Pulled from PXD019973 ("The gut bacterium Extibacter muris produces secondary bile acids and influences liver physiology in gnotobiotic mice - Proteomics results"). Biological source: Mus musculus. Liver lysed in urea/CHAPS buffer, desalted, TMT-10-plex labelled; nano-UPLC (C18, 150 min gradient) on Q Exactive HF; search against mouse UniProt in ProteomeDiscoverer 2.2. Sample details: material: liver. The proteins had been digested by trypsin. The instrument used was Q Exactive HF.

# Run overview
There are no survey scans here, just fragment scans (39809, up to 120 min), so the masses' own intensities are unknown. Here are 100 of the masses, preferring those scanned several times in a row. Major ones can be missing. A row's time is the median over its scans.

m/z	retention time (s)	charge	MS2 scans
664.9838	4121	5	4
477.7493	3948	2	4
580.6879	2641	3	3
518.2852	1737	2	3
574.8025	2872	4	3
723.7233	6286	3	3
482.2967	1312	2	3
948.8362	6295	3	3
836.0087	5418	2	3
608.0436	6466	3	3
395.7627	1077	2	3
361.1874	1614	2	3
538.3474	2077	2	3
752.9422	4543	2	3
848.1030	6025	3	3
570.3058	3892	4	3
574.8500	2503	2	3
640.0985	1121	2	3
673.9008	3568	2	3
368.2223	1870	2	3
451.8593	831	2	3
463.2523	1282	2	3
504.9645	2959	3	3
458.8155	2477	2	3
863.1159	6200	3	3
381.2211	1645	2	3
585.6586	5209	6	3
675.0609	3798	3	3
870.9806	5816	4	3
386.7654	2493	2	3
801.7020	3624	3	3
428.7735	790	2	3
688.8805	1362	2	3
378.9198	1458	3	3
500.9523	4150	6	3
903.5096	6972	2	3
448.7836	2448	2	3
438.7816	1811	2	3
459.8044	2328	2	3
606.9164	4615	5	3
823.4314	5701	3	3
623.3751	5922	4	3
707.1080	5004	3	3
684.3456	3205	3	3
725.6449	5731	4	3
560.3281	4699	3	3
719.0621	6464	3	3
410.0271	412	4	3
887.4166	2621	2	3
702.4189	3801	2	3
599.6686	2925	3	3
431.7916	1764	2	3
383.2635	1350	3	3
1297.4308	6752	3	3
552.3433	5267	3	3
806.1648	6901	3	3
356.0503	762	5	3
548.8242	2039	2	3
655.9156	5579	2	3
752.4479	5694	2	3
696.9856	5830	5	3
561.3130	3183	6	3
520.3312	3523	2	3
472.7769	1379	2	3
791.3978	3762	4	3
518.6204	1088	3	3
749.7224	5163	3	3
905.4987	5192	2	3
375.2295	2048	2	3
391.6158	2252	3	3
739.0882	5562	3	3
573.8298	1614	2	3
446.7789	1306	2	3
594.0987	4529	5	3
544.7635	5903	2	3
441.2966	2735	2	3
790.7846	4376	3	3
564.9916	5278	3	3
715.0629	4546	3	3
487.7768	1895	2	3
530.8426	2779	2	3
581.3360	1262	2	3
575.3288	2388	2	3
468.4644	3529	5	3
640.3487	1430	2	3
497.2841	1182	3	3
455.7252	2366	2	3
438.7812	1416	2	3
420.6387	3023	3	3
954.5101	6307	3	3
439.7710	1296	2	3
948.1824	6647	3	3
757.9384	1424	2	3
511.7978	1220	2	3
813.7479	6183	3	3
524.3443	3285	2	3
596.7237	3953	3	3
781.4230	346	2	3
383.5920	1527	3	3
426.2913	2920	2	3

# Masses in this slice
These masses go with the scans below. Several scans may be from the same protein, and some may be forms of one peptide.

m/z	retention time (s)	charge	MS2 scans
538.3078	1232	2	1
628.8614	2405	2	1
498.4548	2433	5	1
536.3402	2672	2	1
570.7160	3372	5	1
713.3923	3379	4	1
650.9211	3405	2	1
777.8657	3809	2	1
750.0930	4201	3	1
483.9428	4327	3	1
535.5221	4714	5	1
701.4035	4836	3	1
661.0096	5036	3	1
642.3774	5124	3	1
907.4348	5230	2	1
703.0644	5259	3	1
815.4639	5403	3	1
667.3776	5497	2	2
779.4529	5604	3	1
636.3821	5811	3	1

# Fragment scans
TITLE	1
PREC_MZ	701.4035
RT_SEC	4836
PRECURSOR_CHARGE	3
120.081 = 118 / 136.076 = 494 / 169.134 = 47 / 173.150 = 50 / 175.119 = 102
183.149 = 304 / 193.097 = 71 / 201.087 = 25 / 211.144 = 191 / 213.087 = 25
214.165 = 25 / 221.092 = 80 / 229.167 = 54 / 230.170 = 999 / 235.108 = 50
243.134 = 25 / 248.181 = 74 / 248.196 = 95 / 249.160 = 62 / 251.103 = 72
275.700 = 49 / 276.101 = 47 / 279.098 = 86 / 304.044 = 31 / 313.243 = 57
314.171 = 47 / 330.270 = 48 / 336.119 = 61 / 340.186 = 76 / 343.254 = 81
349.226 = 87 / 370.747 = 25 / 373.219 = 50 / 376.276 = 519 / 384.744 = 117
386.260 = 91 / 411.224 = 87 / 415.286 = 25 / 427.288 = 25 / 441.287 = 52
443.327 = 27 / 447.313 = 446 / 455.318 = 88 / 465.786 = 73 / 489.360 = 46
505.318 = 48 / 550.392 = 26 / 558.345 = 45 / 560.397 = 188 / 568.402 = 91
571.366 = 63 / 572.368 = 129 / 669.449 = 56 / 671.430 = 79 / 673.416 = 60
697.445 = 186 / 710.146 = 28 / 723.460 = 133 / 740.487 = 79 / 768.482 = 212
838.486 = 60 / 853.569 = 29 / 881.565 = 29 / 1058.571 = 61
Peak annotations:
376.28	y1 +K[TMT6plex]
447.31	y2 +A
560.40	y3 +L
723.46	y4 +Y
838.49	y5 +D
1058.57	y7 +GY
455.32	b2 +K[TMT6plex]P
568.40	b3 +L
697.45	b4 +E
349.23	b4^2+
768.48	b5 +A
384.74	b5^2+
881.57	b6 +L
441.29	b6^2+
550.39	b3-H2O
275.70	b3-H2O^2+
330.27	a1
669.45	a4
740.49	a5
853.57	a6
183.15	int PL-CO
193.10	int YG-CO
201.09	int EA
211.14	int PL
221.09	int YG
243.13	int LE
251.10	int YD-CO
279.10	int YD
314.17	int LEA
336.12	int GYD
340.19	int PLE
411.22	int PLEA
136.08	Imm-Y
230.17	whole tag
Leading candidate: K[TMT6plex]PLEALYGYDYLAK[TMT6plex]
Confidence in the match: probable

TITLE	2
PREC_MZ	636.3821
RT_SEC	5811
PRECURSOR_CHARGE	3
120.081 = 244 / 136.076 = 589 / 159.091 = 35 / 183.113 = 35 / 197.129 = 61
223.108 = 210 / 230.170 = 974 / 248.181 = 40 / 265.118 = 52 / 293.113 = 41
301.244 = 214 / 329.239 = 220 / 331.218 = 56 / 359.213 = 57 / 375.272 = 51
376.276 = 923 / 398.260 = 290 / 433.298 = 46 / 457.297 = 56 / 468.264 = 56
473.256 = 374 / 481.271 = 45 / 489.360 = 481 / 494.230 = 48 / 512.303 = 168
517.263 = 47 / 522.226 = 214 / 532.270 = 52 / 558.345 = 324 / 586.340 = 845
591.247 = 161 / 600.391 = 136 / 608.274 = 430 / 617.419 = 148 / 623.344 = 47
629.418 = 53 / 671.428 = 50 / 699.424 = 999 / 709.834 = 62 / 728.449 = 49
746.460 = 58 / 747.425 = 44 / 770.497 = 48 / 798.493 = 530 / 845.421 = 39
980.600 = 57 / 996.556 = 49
Peak annotations:
376.28	y1 +K[TMT6plex]
489.36	y2 +L
617.42	y3 +Q
746.46	y4 +E
996.56	y6 +SY
359.21	b1 +[TMT6plex]-E
473.26	b2 +N
586.34	b3 +I
699.42	b4 +L
798.49	b5 +V
600.39	y3-NH3
728.45	y4-H2O
980.60	b7-H2O
331.22	a1
558.35	a3
671.43	a4
770.50	a5
265.12	int YE-CO
293.11	int YE
136.08	Imm-Y
230.17	whole tag
Leading candidate: [TMT6plex]-ENILVLSYEQLK[TMT6plex]
Confidence in the match: confident

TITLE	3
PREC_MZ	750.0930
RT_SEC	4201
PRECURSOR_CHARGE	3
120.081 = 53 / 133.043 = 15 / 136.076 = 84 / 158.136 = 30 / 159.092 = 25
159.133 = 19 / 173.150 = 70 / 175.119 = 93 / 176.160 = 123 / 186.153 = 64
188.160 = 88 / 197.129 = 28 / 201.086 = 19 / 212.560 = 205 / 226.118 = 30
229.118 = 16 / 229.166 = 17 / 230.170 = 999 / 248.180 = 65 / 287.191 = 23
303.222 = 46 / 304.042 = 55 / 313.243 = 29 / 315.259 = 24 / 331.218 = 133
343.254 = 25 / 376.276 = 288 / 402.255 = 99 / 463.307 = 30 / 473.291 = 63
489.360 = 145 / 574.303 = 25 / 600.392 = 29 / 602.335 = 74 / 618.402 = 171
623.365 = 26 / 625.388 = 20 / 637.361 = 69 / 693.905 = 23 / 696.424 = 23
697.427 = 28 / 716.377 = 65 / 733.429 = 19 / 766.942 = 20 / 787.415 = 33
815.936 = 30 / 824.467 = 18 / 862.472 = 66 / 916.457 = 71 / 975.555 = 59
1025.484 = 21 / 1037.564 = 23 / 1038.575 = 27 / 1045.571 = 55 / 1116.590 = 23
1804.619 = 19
Peak annotations:
376.28	y1 +K[TMT6plex]
489.36	y2 +L
618.40	y3 +E
733.43	y4 +D
862.47	y5 +E
975.56	y6 +I
331.22	b1 +[TMT6plex]-T
402.26	b2 +A
473.29	b3 +A
602.34	b4 +E
716.38	b5 +N
787.42	b6 +A
916.46	b7 +E
637.36	b8^2+ +K[TMT6plex]
693.91	b9^2+ +I
815.94	b11^2+ +ED
600.39	y3-H2O
303.22	a1
230.17	whole tag
Leading candidate: [TMT6plex]-TAAENAEK[TMT6plex]IEDELK[TMT6plex]
Confidence in the match: confident

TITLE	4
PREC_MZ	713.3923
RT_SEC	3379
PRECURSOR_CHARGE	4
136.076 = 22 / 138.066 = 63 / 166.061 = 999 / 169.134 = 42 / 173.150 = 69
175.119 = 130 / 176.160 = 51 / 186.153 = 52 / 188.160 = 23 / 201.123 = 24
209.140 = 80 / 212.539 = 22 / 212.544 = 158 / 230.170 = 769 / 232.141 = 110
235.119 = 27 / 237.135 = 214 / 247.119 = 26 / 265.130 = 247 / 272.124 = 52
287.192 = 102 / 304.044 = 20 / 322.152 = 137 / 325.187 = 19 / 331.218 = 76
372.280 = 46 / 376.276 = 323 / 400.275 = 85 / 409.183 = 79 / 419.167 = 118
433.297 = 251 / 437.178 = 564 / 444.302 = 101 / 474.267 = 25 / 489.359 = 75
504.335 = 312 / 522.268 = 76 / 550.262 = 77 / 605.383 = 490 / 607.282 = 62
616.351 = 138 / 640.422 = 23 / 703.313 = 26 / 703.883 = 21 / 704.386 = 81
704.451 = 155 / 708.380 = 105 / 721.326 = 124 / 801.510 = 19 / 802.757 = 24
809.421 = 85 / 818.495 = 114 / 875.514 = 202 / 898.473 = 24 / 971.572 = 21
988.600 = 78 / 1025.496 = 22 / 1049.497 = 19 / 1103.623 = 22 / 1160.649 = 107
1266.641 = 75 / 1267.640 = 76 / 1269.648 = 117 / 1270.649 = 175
Peak annotations:
175.12	y1 +R
232.14	y2 +G
474.27	y4 +LE
708.38	y6 +PH
802.76	y19^3+
331.22	b1 +[TMT6plex]-T
444.30	b2 +L
640.42	b4 +PV
230.17	whole tag
Leading candidate: [TMT6plex]-TLPVQEK[TMT6plex]DTVEESARPHLEGR as its M+1 isotope
Confidence in the match: likely

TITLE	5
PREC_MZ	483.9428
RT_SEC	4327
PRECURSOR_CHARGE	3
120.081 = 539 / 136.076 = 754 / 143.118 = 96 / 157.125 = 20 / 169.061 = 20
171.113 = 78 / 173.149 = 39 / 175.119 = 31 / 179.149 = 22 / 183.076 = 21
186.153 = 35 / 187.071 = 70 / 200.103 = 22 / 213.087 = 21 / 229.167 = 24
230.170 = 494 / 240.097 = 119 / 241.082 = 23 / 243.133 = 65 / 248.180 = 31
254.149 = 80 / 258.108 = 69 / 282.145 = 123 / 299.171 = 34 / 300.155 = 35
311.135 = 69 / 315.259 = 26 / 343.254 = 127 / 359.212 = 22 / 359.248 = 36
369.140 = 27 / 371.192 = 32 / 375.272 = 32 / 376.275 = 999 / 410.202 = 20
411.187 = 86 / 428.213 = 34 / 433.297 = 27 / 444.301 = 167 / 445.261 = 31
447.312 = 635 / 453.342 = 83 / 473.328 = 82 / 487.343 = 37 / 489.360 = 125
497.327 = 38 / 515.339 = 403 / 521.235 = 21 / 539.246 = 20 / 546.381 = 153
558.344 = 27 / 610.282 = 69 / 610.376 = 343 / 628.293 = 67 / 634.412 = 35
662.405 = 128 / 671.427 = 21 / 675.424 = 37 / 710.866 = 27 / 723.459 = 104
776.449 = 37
Peak annotations:
376.28	y1 +K[TMT6plex]
447.31	y2 +A
610.38	y3 +Y
723.46	y4 +L
187.07	b2 +EG
300.16	b3 +L
628.29	b6 +EQA
359.25	y1-NH3
169.06	b2-H2O
282.15	b3-H2O
411.19	b4-H2O
539.25	b5-H2O
610.28	b6-H2O
143.12	int GL-CO
171.11	int GL
200.10	int QA
240.10	int EQ-H2O
243.13	int LE
258.11	int EQ
299.17	int QAV
371.19	int LEQ
428.21	int GLEQ
136.08	Imm-Y
230.17	whole tag
Leading candidate: EGLEQAVLYAK[TMT6plex]
Confidence in the match: confident

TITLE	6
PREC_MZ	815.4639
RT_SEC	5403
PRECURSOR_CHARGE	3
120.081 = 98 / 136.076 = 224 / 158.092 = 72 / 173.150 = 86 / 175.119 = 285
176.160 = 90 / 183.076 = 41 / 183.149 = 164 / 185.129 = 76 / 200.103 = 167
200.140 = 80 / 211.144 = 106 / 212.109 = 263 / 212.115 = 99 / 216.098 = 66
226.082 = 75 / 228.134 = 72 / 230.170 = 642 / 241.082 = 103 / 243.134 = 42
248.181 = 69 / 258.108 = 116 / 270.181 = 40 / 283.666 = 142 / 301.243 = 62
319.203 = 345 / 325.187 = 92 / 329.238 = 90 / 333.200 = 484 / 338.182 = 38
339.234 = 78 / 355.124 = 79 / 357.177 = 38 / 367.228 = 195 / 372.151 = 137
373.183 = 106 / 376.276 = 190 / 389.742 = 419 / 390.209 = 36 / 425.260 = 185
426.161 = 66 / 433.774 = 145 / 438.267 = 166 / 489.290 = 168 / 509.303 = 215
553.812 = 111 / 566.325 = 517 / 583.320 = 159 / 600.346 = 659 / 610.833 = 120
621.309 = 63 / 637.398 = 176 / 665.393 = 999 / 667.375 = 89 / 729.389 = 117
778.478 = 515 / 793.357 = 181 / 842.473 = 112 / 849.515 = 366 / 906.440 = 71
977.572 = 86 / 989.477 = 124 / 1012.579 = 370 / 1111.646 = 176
Peak annotations:
175.12	y1 +R
390.21	y3 +NT
600.35	y5 +PI
729.39	y6 +E
842.47	y7 +L
1012.58	y9 +GL
1111.65	y10 +V
367.23	b1 +[TMT6plex]-H
438.27	b2 +A
509.30	b3 +A
566.33	b4 +G
283.67	b4^2+
665.39	b5 +V
333.20	b5^2+
778.48	b6 +L
389.74	b6^2+
849.52	b7 +A
425.26	b7^2+
977.57	b8 +Q
489.29	b8^2+
553.81	b9^2+ +E
610.83	b10^2+ +N
667.38	b11^2+ +L
158.09	y1-NH3
373.18	y3-NH3
583.32	y5-NH3
339.23	a1
637.40	a5
183.15	int PI-CO
185.13	int LA
200.10	int AQ
200.14	int NL-CO
211.14	int PI
216.10	int NT
228.13	int NL
243.13	int LE
258.11	int QE
270.18	int GVL
325.19	int PIN
357.18	int ENL
372.15	int QEN
230.17	whole tag
Leading candidate: [TMT6plex]-HAAGVLAQENLVGLLEPINTR
Confidence in the match: confident

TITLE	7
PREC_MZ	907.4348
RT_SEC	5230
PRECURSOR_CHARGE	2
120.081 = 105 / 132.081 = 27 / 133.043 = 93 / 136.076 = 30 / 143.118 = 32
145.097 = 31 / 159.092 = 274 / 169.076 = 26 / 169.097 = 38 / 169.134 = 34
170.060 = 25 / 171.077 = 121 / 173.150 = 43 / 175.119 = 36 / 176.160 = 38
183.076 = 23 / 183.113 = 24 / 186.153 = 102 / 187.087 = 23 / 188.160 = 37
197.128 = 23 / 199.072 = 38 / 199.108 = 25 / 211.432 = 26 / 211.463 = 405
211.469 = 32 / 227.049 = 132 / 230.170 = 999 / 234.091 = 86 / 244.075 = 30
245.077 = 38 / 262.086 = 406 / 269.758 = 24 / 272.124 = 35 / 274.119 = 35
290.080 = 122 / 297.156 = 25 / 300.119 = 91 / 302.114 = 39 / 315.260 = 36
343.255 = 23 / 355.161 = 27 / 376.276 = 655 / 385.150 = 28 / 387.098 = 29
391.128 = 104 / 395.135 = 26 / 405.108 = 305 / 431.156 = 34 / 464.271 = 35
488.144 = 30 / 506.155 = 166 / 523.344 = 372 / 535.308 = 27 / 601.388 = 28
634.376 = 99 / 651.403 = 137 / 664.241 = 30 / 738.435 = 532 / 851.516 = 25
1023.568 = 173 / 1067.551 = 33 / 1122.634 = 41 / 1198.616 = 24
Peak annotations:
376.28	y1 +K[TMT6plex]
523.34	y2 +F
651.40	y3 +Q
738.44	y4 +S
851.52	y5 +I
1023.57	y7 +DG
1122.63	y8 +V
262.09	b2 +TC[Carbamidomethyl]
391.13	b3 +E
506.16	b4 +D
634.38	y3-NH3
244.08	b2-H2O
488.14	b4-H2O
234.09	a2
245.08	int ED
272.12	int VDG
274.12	int DW-CO
290.08	int C[Carbamidomethyl]E
302.11	int DW
387.10	int C[Carbamidomethyl]ED-H2O
405.11	int C[Carbamidomethyl]ED
431.16	int EDW
120.08	Imm-F
133.04	Imm-C(cam)
159.09	Imm-W
230.17	whole tag
Leading candidate: TC[Carbamidomethyl]EDWVDGISQFK[TMT6plex]
Confidence in the match: confident

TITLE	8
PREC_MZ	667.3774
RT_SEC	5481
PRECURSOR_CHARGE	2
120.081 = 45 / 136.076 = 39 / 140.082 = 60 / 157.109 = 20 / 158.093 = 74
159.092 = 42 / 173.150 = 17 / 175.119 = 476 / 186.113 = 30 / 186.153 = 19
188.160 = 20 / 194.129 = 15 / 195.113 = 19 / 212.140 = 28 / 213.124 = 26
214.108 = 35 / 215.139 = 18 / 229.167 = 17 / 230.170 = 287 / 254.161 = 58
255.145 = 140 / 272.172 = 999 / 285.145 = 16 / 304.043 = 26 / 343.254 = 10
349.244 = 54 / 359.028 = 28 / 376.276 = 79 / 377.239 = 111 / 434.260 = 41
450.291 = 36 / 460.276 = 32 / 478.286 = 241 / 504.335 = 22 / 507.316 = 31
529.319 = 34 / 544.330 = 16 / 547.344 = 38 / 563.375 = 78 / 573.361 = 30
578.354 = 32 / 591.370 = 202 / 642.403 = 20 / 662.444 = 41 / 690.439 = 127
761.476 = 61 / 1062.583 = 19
Peak annotations:
175.12	y1 +R
272.17	y2 +P
377.24	b1 +[TMT6plex]-F
478.29	b2 +T
591.37	b3 +L
690.44	b4 +V
761.48	b5 +A
1062.58	b7 +WD
157.11	y1-H2O
158.09	y1-NH3
254.16	y2-H2O
255.15	y2-NH3
460.28	b2-H2O
573.36	b3-H2O
349.24	a1
450.29	a2
563.38	a3
662.44	a4
215.14	int TL
120.08	Imm-F
159.09	Imm-W
230.17	whole tag
Leading candidate: [TMT6plex]-FTLVAWDPR
Confidence in the match: confident

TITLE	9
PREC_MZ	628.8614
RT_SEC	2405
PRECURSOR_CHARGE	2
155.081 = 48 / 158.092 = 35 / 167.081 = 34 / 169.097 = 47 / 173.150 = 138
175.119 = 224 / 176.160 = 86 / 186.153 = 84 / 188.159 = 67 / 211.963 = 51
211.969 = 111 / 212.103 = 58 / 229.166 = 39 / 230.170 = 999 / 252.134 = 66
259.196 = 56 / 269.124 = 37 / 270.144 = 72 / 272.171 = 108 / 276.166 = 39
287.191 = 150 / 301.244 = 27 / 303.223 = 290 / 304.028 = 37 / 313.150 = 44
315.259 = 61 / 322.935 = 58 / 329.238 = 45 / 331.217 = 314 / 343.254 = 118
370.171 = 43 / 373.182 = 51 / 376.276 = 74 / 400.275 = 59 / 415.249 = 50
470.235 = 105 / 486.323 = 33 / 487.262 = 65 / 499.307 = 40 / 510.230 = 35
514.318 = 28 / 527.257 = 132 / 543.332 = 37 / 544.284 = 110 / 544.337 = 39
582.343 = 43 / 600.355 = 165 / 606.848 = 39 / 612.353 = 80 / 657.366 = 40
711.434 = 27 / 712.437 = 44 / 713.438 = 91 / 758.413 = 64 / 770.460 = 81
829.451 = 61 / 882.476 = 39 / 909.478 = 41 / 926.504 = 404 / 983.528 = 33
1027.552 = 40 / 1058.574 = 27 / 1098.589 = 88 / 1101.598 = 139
Peak annotations:
175.12	y1 +R
276.17	y2 +T
487.26	y4 +PN
544.28	y5 +G
657.37	y6 +L
758.41	y7 +T
829.45	y8 +A
926.50	y9 +P
331.22	b1 +[TMT6plex]-T
499.31	b3 +PA
600.36	b4 +T
713.44	b5 +L
770.46	b6 +G
158.09	y1-NH3
373.18	y3-NH3
470.24	y4-NH3
527.26	y5-NH3
909.48	y9-NH3
582.34	b4-H2O
303.22	a1
400.28	a2
155.08	int GP
169.10	int PA
212.10	int PN
252.13	int PAT-H2O
269.12	int GPN
270.14	int PAT
313.15	int PNT
370.17	int GPNT
230.17	whole tag
Leading candidate: [TMT6plex]-TPATLGPNTR
Confidence in the match: confident

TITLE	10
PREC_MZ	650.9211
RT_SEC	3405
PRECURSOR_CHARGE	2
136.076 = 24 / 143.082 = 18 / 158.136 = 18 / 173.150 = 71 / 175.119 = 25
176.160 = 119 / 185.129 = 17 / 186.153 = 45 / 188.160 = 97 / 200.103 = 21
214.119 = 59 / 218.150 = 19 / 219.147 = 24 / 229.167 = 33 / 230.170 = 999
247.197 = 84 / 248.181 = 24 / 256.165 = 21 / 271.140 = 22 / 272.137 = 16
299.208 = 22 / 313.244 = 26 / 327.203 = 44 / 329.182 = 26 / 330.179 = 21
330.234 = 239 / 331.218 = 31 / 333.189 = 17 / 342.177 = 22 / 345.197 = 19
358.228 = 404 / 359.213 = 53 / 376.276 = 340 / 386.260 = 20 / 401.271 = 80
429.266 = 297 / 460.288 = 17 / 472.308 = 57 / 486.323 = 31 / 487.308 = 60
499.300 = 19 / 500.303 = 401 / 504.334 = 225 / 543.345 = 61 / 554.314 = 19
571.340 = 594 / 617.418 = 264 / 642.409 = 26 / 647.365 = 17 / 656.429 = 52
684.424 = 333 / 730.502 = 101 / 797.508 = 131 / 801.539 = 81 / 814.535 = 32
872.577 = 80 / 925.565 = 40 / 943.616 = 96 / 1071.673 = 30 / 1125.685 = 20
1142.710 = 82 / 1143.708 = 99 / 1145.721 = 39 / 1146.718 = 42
Peak annotations:
376.28	y1 +K[TMT6plex]
504.33	y2 +Q
617.42	y3 +L
730.50	y4 +I
801.54	y5 +A
401.27	y5^2+
872.58	y6 +A
943.62	y7 +A
472.31	y7^2+
358.23	b1 +[TMT6plex]-Q
429.27	b2 +A
500.30	b3 +A
571.34	b4 +A
684.42	b5 +I
797.51	b6 +L
925.57	b7 +Q
486.32	y2-H2O
487.31	y2-NH3
554.31	b4-NH3
330.23	a1
543.35	a4
656.43	a5
642.41	precursor-NH3^2+
143.08	int AA
185.13	int AI
214.12	int AAA
256.17	int AAI
327.20	int AAAI
230.17	whole tag
Leading candidate: [TMT6plex]-QAAAILQK[TMT6plex]
Confidence in the match: confident

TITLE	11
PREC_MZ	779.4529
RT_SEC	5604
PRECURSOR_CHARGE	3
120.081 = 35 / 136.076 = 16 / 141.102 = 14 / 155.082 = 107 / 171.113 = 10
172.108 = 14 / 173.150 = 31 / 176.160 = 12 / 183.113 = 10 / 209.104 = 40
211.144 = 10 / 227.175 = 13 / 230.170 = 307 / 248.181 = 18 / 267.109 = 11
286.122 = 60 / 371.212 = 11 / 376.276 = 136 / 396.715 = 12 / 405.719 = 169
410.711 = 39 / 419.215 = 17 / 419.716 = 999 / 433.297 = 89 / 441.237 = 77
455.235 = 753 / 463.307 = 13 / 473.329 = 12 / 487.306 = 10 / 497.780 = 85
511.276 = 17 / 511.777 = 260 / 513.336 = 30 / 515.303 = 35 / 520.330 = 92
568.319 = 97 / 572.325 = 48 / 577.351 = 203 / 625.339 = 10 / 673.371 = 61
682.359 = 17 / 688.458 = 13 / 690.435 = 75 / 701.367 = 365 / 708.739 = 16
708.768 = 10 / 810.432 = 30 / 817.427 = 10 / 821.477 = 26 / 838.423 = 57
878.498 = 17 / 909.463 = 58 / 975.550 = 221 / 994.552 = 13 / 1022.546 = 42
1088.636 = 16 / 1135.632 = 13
Peak annotations:
376.28	y1 +K[TMT6plex]
433.30	y2 +G
520.33	y3 +S
577.35	y4 +G
690.44	y5 +L
821.48	y6 +M
878.50	y7 +G
975.55	y8 +P
1088.64	y9 +L
515.30	b3 +[TMT6plex]-VGE
572.33	b4 +G
701.37	b5 +E
838.42	b6 +H
419.72	b6^2+
909.46	b7 +A
455.24	b7^2+
1022.55	b8 +I
511.78	b8^2+
1135.63	b9 +L
568.32	b9^2+
410.71	b6-H2O^2+
487.31	a3
673.37	a5
810.43	a6
994.55	a8
155.08	int PG
171.11	int LG
209.10	int HA
211.14	int LP
227.18	int IL
267.11	int EH
286.12	int PGM
230.17	whole tag
Leading candidate: [TMT6plex]-VGEGEHAILLLPGMLGSGK[TMT6plex]
Confidence in the match: confident

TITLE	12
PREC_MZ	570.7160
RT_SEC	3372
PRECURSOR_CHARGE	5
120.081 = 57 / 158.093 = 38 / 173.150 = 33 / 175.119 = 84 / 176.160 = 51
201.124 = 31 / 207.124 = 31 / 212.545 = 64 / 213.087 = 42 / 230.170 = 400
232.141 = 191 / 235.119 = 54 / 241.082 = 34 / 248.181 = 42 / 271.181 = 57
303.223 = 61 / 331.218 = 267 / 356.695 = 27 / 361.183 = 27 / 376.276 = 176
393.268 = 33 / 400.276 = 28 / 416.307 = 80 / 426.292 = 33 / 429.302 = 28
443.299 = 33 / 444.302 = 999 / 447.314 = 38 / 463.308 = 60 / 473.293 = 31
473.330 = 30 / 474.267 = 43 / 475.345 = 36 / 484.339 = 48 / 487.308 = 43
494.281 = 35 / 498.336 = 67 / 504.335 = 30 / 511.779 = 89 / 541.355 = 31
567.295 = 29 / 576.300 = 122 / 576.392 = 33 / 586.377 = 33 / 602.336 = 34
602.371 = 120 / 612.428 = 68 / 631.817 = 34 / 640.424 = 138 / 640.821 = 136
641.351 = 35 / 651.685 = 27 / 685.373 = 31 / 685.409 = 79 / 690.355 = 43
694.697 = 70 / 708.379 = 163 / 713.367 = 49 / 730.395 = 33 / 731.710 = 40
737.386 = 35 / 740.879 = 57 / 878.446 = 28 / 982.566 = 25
Peak annotations:
175.12	y1 +R
232.14	y2 +G
361.18	y3 +E
474.27	y4 +L
708.38	y6 +PH
511.78	y9^2+ +SAR
576.30	y10^2+ +E
640.82	y11^2+ +E
690.36	y12^2+ +V
740.88	y13^2+ +T
651.69	y15^3+ +K[TMT6plex]D
694.70	y16^3+ +E
737.39	y17^3+ +Q
331.22	b1 +[TMT6plex]-T
444.30	b2 +L
541.36	b3 +P
640.42	b4 +V
685.41	b8^2+
158.09	y1-NH3
567.30	y10-H2O^2+
631.82	y11-H2O^2+
426.29	b2-H2O
303.22	a1
416.31	a2
612.43	a4
201.12	int TV
207.12	int PH-CO
235.12	int PH
473.29	int K[TMT6plex]D
487.31	int EK[TMT6plex]
602.34	int EK[TMT6plex]D
730.40	int QEK[TMT6plex]D
230.17	whole tag
Leading candidate: [TMT6plex]-TLPVQEK[TMT6plex]DTVEESARPHLEGR
Confidence in the match: confident

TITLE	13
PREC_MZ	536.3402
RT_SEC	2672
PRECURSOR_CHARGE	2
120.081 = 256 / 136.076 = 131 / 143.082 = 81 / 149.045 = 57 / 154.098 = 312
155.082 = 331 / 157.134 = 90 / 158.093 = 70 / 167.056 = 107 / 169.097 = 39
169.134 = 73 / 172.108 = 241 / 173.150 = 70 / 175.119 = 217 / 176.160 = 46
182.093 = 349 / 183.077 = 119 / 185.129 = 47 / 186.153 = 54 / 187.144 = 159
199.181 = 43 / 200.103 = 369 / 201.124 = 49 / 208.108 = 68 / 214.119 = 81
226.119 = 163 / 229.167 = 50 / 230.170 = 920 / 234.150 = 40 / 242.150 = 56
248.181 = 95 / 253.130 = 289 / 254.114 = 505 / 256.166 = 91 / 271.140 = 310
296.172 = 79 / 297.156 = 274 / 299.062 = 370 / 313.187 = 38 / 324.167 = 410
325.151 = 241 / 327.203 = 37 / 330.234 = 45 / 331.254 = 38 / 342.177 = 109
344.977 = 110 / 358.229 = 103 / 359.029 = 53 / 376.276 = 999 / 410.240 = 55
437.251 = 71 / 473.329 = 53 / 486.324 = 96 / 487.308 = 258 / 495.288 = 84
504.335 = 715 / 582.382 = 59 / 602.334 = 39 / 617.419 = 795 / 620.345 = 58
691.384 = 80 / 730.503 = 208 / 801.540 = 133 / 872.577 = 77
Compared with scan 10, the neutral mass is about 229.16 Da lighter. Recurring here: scan 10's y1, y2, y3, y4, y5 and y6. Moved by the same mass: scan 10's b2 to 200.10, b3 to 271.14, b4 to 342.18.
Peak annotations:
376.28	y1 +K[TMT6plex]
504.34	y2 +Q
617.42	y3 +L
730.50	y4 +I
801.54	y5 +A
872.58	y6 +A
200.10	b2 +QA
271.14	b3 +A
342.18	b4 +A
486.32	y2-H2O
487.31	y2-NH3
182.09	b2-H2O
183.08	b2-NH3
253.13	b3-H2O
254.11	b3-NH3
324.17	b4-H2O
325.15	b4-NH3
437.25	b5-H2O
172.11	a2
143.08	int AA
157.13	int AI-CO
185.13	int AI
214.12	int AAA
242.15	int LQ
256.17	int AAI
327.20	int AAAI
230.17	whole tag
Leading candidate: QAAAILQK[TMT6plex]
Confidence in the match: confident

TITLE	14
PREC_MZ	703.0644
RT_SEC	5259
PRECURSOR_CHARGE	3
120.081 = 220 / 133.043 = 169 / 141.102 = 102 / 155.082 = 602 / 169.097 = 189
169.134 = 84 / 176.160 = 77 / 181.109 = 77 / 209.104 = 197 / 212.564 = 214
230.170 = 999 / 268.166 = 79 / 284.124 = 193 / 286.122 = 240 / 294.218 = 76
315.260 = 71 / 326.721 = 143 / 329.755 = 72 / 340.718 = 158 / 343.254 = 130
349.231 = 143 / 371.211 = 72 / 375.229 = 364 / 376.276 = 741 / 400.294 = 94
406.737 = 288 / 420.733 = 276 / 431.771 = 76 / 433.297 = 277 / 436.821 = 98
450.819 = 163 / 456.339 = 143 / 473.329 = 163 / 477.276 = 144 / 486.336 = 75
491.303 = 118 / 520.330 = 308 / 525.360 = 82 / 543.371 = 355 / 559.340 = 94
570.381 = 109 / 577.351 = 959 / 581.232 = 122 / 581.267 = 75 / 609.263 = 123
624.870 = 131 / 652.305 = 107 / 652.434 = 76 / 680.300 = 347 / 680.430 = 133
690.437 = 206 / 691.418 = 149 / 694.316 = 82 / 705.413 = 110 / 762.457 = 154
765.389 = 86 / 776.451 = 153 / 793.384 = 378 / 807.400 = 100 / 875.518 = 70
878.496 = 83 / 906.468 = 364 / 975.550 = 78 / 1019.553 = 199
Relative to scan 11, this peptide measures about 229.17 Da lighter. The peaks in common include that scan's y1, y2, y3, y4, y5, y7 and y8. Shifted by that mass: that scan's b6 to 609.26, b7 to 680.30, b8 to 793.38, b9 to 906.47.
Peak annotations:
376.28	y1 +K[TMT6plex]
433.30	y2 +G
520.33	y3 +S
577.35	y4 +G
690.44	y5 +L
878.50	y7 +GM
975.55	y8 +P
609.26	b6
680.30	b7 +A
793.38	b8 +I
906.47	b9 +L
1019.55	b10 +L
559.34	y4-H2O
581.27	a6
652.31	a7
765.39	a8
268.17	int LPG
286.12	int PGM
230.17	whole tag
Leading candidate: VGEGEHAILLLPGMLGSGK[TMT6plex]
Confidence in the match: confident

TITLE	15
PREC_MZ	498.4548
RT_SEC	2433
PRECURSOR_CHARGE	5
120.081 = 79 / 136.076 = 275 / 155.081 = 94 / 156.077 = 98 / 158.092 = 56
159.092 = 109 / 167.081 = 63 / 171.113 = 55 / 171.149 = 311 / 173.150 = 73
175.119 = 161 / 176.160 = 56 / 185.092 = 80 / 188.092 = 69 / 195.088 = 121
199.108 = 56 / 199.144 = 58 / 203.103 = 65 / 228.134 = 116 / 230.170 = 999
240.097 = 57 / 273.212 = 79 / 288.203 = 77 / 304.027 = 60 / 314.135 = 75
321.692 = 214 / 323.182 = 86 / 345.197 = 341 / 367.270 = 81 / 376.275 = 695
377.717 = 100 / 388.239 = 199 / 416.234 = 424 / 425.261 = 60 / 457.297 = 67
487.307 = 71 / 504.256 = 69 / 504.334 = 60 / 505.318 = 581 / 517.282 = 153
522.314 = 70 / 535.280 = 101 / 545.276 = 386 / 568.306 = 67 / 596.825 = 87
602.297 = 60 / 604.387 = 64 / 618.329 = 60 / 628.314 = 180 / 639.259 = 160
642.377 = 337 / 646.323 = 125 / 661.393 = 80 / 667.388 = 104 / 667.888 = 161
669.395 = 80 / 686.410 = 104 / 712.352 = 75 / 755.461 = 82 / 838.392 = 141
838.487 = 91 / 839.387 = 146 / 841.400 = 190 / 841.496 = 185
Peak annotations:
376.28	y1 +K[TMT6plex]
505.32	y2 +E
642.38	y3 +H
321.69	y3^2+
755.46	y4 +L
596.83	y8^2+
345.20	b1 +[TMT6plex]-D
416.23	b2 +A
545.28	b3 +E
646.32	b4 +T
487.31	y2-H2O
628.31	b4-H2O
388.24	a2
517.28	a3
618.33	a4
155.08	int GP
171.11	int PT-CO
195.09	int HG
199.11	int PT
159.09	Imm-W
230.17	whole tag
Leading candidate: [TMT6plex]-DAETEQGPTHGHGWLHEK[TMT6plex] as its M+1 isotope
Confidence in the match: confident

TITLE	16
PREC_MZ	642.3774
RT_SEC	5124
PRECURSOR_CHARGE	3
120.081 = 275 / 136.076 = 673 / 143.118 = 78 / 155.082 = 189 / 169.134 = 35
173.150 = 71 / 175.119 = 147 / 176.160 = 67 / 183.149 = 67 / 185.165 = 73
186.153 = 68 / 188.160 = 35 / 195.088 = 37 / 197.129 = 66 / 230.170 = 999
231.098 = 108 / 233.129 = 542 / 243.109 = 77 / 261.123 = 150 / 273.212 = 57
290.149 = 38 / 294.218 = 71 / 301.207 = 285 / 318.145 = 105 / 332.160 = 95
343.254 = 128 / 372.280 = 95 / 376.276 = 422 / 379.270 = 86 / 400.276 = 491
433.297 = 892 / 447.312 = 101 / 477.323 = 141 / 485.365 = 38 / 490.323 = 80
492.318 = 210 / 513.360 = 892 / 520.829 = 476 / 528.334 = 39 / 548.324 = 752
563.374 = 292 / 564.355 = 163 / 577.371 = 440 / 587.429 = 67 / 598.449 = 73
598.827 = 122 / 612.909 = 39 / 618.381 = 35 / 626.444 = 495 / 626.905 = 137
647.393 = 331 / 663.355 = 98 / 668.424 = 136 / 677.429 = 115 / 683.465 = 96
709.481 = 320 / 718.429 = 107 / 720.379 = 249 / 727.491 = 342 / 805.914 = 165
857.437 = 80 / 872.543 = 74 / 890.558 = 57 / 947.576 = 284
Peak annotations:
376.28	y1 +K[TMT6plex]
433.30	y2 +G
548.32	y3 +N[Deamidated]
647.39	y4 +V
718.43	y5 +A
301.21	b1 +[TMT6plex]-A
400.28	b2 +V
513.36	b3 +L
626.44	b4 +I
727.49	b5 +T
890.56	b6 +Y
947.58	b7 +G
709.48	b5-H2O
872.54	b6-H2O
273.21	a1
372.28	a2
485.37	a3
598.45	a4
155.08	int GP
233.13	int PY-CO
261.12	int PY
318.15	int YGP
332.16	int PYA
136.08	Imm-Y
230.17	whole tag
Leading candidate: [TMT6plex]-AVLITYGPYAVN[Deamidated]GK[TMT6plex]
Confidence in the match: confident

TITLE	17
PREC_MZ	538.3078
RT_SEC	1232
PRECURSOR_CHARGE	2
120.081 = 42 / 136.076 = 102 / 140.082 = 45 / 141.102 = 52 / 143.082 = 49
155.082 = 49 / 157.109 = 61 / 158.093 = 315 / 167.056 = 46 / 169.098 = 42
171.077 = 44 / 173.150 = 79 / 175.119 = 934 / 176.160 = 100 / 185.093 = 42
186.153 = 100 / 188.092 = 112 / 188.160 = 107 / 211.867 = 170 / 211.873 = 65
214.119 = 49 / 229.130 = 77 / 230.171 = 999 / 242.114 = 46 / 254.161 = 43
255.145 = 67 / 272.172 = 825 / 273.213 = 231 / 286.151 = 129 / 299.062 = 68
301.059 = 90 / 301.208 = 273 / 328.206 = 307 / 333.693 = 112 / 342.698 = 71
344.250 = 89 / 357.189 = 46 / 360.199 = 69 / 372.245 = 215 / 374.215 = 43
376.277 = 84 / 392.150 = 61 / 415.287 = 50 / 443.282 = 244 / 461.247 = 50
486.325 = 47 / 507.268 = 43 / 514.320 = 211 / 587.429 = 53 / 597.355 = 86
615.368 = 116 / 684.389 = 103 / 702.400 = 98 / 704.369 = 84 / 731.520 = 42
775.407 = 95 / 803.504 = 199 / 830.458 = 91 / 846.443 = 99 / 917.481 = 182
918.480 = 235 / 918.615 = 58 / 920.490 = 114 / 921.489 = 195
Peak annotations:
175.12	y1 +R
374.22	y4 +AGA
461.25	y5 +S
704.37	y8 +AAT
775.41	y9 +A
301.21	b1 +[TMT6plex]-A
372.25	b2 +A
443.28	b3 +A
514.32	b4 +A
615.37	b5 +T
702.40	b6 +S
830.46	b8 +AG
157.11	y1-H2O
158.09	y1-NH3
229.13	y2-NH3
286.15	y3-NH3
357.19	y4-NH3
597.36	b5-H2O
684.39	b6-H2O
273.21	a1
344.25	a2
415.29	a3
486.33	a4
214.12	int AAA
230.17	whole tag
Leading candidate: [TMT6plex]-AAAATSAGAR
Confidence in the match: confident

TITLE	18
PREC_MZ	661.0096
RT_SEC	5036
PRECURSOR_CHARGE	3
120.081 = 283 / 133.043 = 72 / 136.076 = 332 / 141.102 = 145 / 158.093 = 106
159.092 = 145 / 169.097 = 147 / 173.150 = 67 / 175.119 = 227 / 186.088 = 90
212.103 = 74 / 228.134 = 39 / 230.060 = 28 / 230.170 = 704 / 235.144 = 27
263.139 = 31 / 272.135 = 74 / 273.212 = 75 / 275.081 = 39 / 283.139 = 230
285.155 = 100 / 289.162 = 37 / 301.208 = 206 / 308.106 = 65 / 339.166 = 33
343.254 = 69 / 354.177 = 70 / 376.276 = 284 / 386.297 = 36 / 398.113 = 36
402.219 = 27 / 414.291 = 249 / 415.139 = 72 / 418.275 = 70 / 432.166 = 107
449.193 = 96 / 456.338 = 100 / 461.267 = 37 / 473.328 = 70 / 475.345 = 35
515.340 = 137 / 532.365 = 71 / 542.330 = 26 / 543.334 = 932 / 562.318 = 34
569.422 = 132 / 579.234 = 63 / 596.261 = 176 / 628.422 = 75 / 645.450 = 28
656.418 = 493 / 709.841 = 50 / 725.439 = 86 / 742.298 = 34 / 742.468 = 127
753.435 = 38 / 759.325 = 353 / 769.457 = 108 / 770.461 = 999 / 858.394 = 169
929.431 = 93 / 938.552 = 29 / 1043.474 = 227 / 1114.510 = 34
Peak annotations:
175.12	y1 +R
289.16	y2 +N
449.19	y3 +C[Carbamidomethyl]
596.26	y4 +F
759.33	y5 +Y
858.39	y6 +V
929.43	y7 +A
1043.47	y8 +N
1114.51	y9 +A
301.21	b1 +[TMT6plex]-A
414.29	b2 +I
543.33	b3 +E
656.42	b4 +L
770.46	b5 +N
938.55	b7 +PA
158.09	y1-NH3
272.14	y2-NH3
432.17	y3-NH3
579.23	y4-NH3
742.30	y5-NH3
753.44	b5-NH3
273.21	a1
386.30	a2
515.34	a3
628.42	a4
742.47	a5
141.10	int PA-CO
169.10	int PA
186.09	int AN
212.10	int NP
228.13	int LN
235.14	int VY-CO
263.14	int VY
275.08	int C[Carbamidomethyl]N
283.14	int NPA
285.16	int NAV
308.11	int FC[Carbamidomethyl]
354.18	int PANA
120.08	Imm-F
133.04	Imm-C(cam)
136.08	Imm-Y
230.17	whole tag
Leading candidate: [TMT6plex]-AIELNPANAVYFC[Carbamidomethyl]NR
Confidence in the match: confident

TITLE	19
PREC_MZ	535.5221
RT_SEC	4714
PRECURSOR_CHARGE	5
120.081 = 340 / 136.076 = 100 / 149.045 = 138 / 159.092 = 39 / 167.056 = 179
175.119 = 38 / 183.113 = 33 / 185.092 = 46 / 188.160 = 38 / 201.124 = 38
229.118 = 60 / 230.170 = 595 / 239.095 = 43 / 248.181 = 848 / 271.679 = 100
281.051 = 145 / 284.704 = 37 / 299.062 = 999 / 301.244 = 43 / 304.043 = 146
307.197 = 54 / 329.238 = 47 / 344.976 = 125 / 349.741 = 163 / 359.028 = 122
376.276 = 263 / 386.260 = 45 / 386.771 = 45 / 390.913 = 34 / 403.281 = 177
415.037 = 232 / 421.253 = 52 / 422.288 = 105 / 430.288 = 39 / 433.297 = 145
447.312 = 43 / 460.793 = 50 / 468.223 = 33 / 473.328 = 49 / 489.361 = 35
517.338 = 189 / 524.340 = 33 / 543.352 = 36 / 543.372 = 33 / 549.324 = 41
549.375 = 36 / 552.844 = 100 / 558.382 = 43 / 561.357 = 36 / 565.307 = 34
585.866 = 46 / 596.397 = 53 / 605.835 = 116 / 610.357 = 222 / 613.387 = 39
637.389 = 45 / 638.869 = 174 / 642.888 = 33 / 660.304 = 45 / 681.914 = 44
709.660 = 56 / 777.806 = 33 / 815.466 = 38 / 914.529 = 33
Peak annotations: -
Leading candidate: not identified

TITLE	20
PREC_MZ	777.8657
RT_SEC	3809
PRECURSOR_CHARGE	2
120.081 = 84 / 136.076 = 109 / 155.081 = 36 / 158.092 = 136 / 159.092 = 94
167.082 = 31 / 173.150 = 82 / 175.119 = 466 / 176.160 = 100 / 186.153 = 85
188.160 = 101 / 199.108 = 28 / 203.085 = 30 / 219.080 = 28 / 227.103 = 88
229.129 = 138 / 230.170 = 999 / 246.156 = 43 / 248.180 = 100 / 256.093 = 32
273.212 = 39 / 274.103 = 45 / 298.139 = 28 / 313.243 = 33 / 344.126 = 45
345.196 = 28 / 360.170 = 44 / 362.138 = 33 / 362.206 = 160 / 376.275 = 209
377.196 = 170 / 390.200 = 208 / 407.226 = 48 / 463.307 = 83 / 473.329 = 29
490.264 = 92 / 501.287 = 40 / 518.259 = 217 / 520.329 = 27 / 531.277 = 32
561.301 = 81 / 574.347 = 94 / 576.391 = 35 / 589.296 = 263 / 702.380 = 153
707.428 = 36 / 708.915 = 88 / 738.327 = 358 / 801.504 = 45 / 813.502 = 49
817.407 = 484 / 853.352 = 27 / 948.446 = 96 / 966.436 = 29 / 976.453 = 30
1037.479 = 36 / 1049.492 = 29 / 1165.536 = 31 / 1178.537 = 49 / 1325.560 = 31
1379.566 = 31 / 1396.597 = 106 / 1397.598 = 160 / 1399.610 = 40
Peak annotations:
175.12	y1 +R
246.16	y2 +A
377.20	y3 +M
738.33	y6 +MTE
853.35	y7 +D
966.44	y8 +L
1037.48	y9 +A
1165.54	y10 +Q
390.20	b1 +[TMT6plex]-C[Carbamidomethyl]
518.26	b2 +Q
589.30	b3 +A
702.38	b4 +L
817.41	b5 +D
948.45	b6 +M
1049.49	b7 +T
1178.54	b8 +E
158.09	y1-NH3
229.13	y2-NH3
360.17	y3-NH3
362.21	a1
490.26	a2
561.30	a3
203.09	int MA
344.13	int MTE-H2O
362.14	int MTE
230.17	whole tag
Leading candidate: [TMT6plex]-C[Carbamidomethyl]QALDMTEMAR
Confidence in the match: confident

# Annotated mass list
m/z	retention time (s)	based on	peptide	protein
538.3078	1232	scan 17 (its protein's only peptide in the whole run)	[TMT6plex]-AAAATSAGAR	Larp1b (rests on one peptide)
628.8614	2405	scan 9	[TMT6plex]-TPATLGPNTR	Ugt2b36
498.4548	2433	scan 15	[TMT6plex]-DAETEQGPTHGHGWLHEK[TMT6plex] as its M+1 isotope	Kng1
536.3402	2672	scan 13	QAAAILQK[TMT6plex]	Hyi
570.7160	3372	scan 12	[TMT6plex]-TLPVQEK[TMT6plex]DTVEESARPHLEGR	Ndufv3
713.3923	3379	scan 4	[TMT6plex]-TLPVQEK[TMT6plex]DTVEESARPHLEGR as its M+1 isotope (uncertain)	Ndufv3, if the peptide is right
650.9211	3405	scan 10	[TMT6plex]-QAAAILQK[TMT6plex]	Hyi
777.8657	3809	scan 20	[TMT6plex]-C[Carbamidomethyl]QALDMTEMAR	Kng1
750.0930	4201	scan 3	[TMT6plex]-TAAENAEK[TMT6plex]IEDELK[TMT6plex]	Lrrfip2
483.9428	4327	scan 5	EGLEQAVLYAK[TMT6plex]	Hyi
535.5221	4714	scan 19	unlabelled	-
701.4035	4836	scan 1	K[TMT6plex]PLEALYGYDYLAK[TMT6plex]	Bphl
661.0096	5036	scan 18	[TMT6plex]-AIELNPANAVYFC[Carbamidomethyl]NR	Sgta
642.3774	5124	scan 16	[TMT6plex]-AVLITYGPYAVN[Deamidated]GK[TMT6plex]	Mettl26
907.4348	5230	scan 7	TC[Carbamidomethyl]EDWVDGISQFK[TMT6plex]	Bphl
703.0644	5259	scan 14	VGEGEHAILLLPGMLGSGK[TMT6plex]	Bphl
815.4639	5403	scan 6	[TMT6plex]-HAAGVLAQENLVGLLEPINTR	Hyi
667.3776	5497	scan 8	[TMT6plex]-FTLVAWDPR	Bphl
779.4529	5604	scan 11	[TMT6plex]-VGEGEHAILLLPGMLGSGK[TMT6plex]	Bphl
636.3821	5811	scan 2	[TMT6plex]-ENILVLSYEQLK[TMT6plex]	Sult2a8

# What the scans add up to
- Scans 1, 7, 8, 11 and 14: 4 peptides of Serine hydrolase BPHL (Bphl, Q8R164). These scans cover residues 56-74, 89-97 and 191-217 of its 291 residues.
- Scans 5, 6, 10 and 13: 3 peptides of Putative hydroxypyruvate isomerase (Hyi, Q8R1F5). These scans cover residues 88-98, 135-155 and 168-175 of its 277 residues.
- Scans 15 and 20: 2 peptides of Kininogen-1 (Kng1, O08677). These scans cover residues 369-379 and 414-431 of its 661 residues.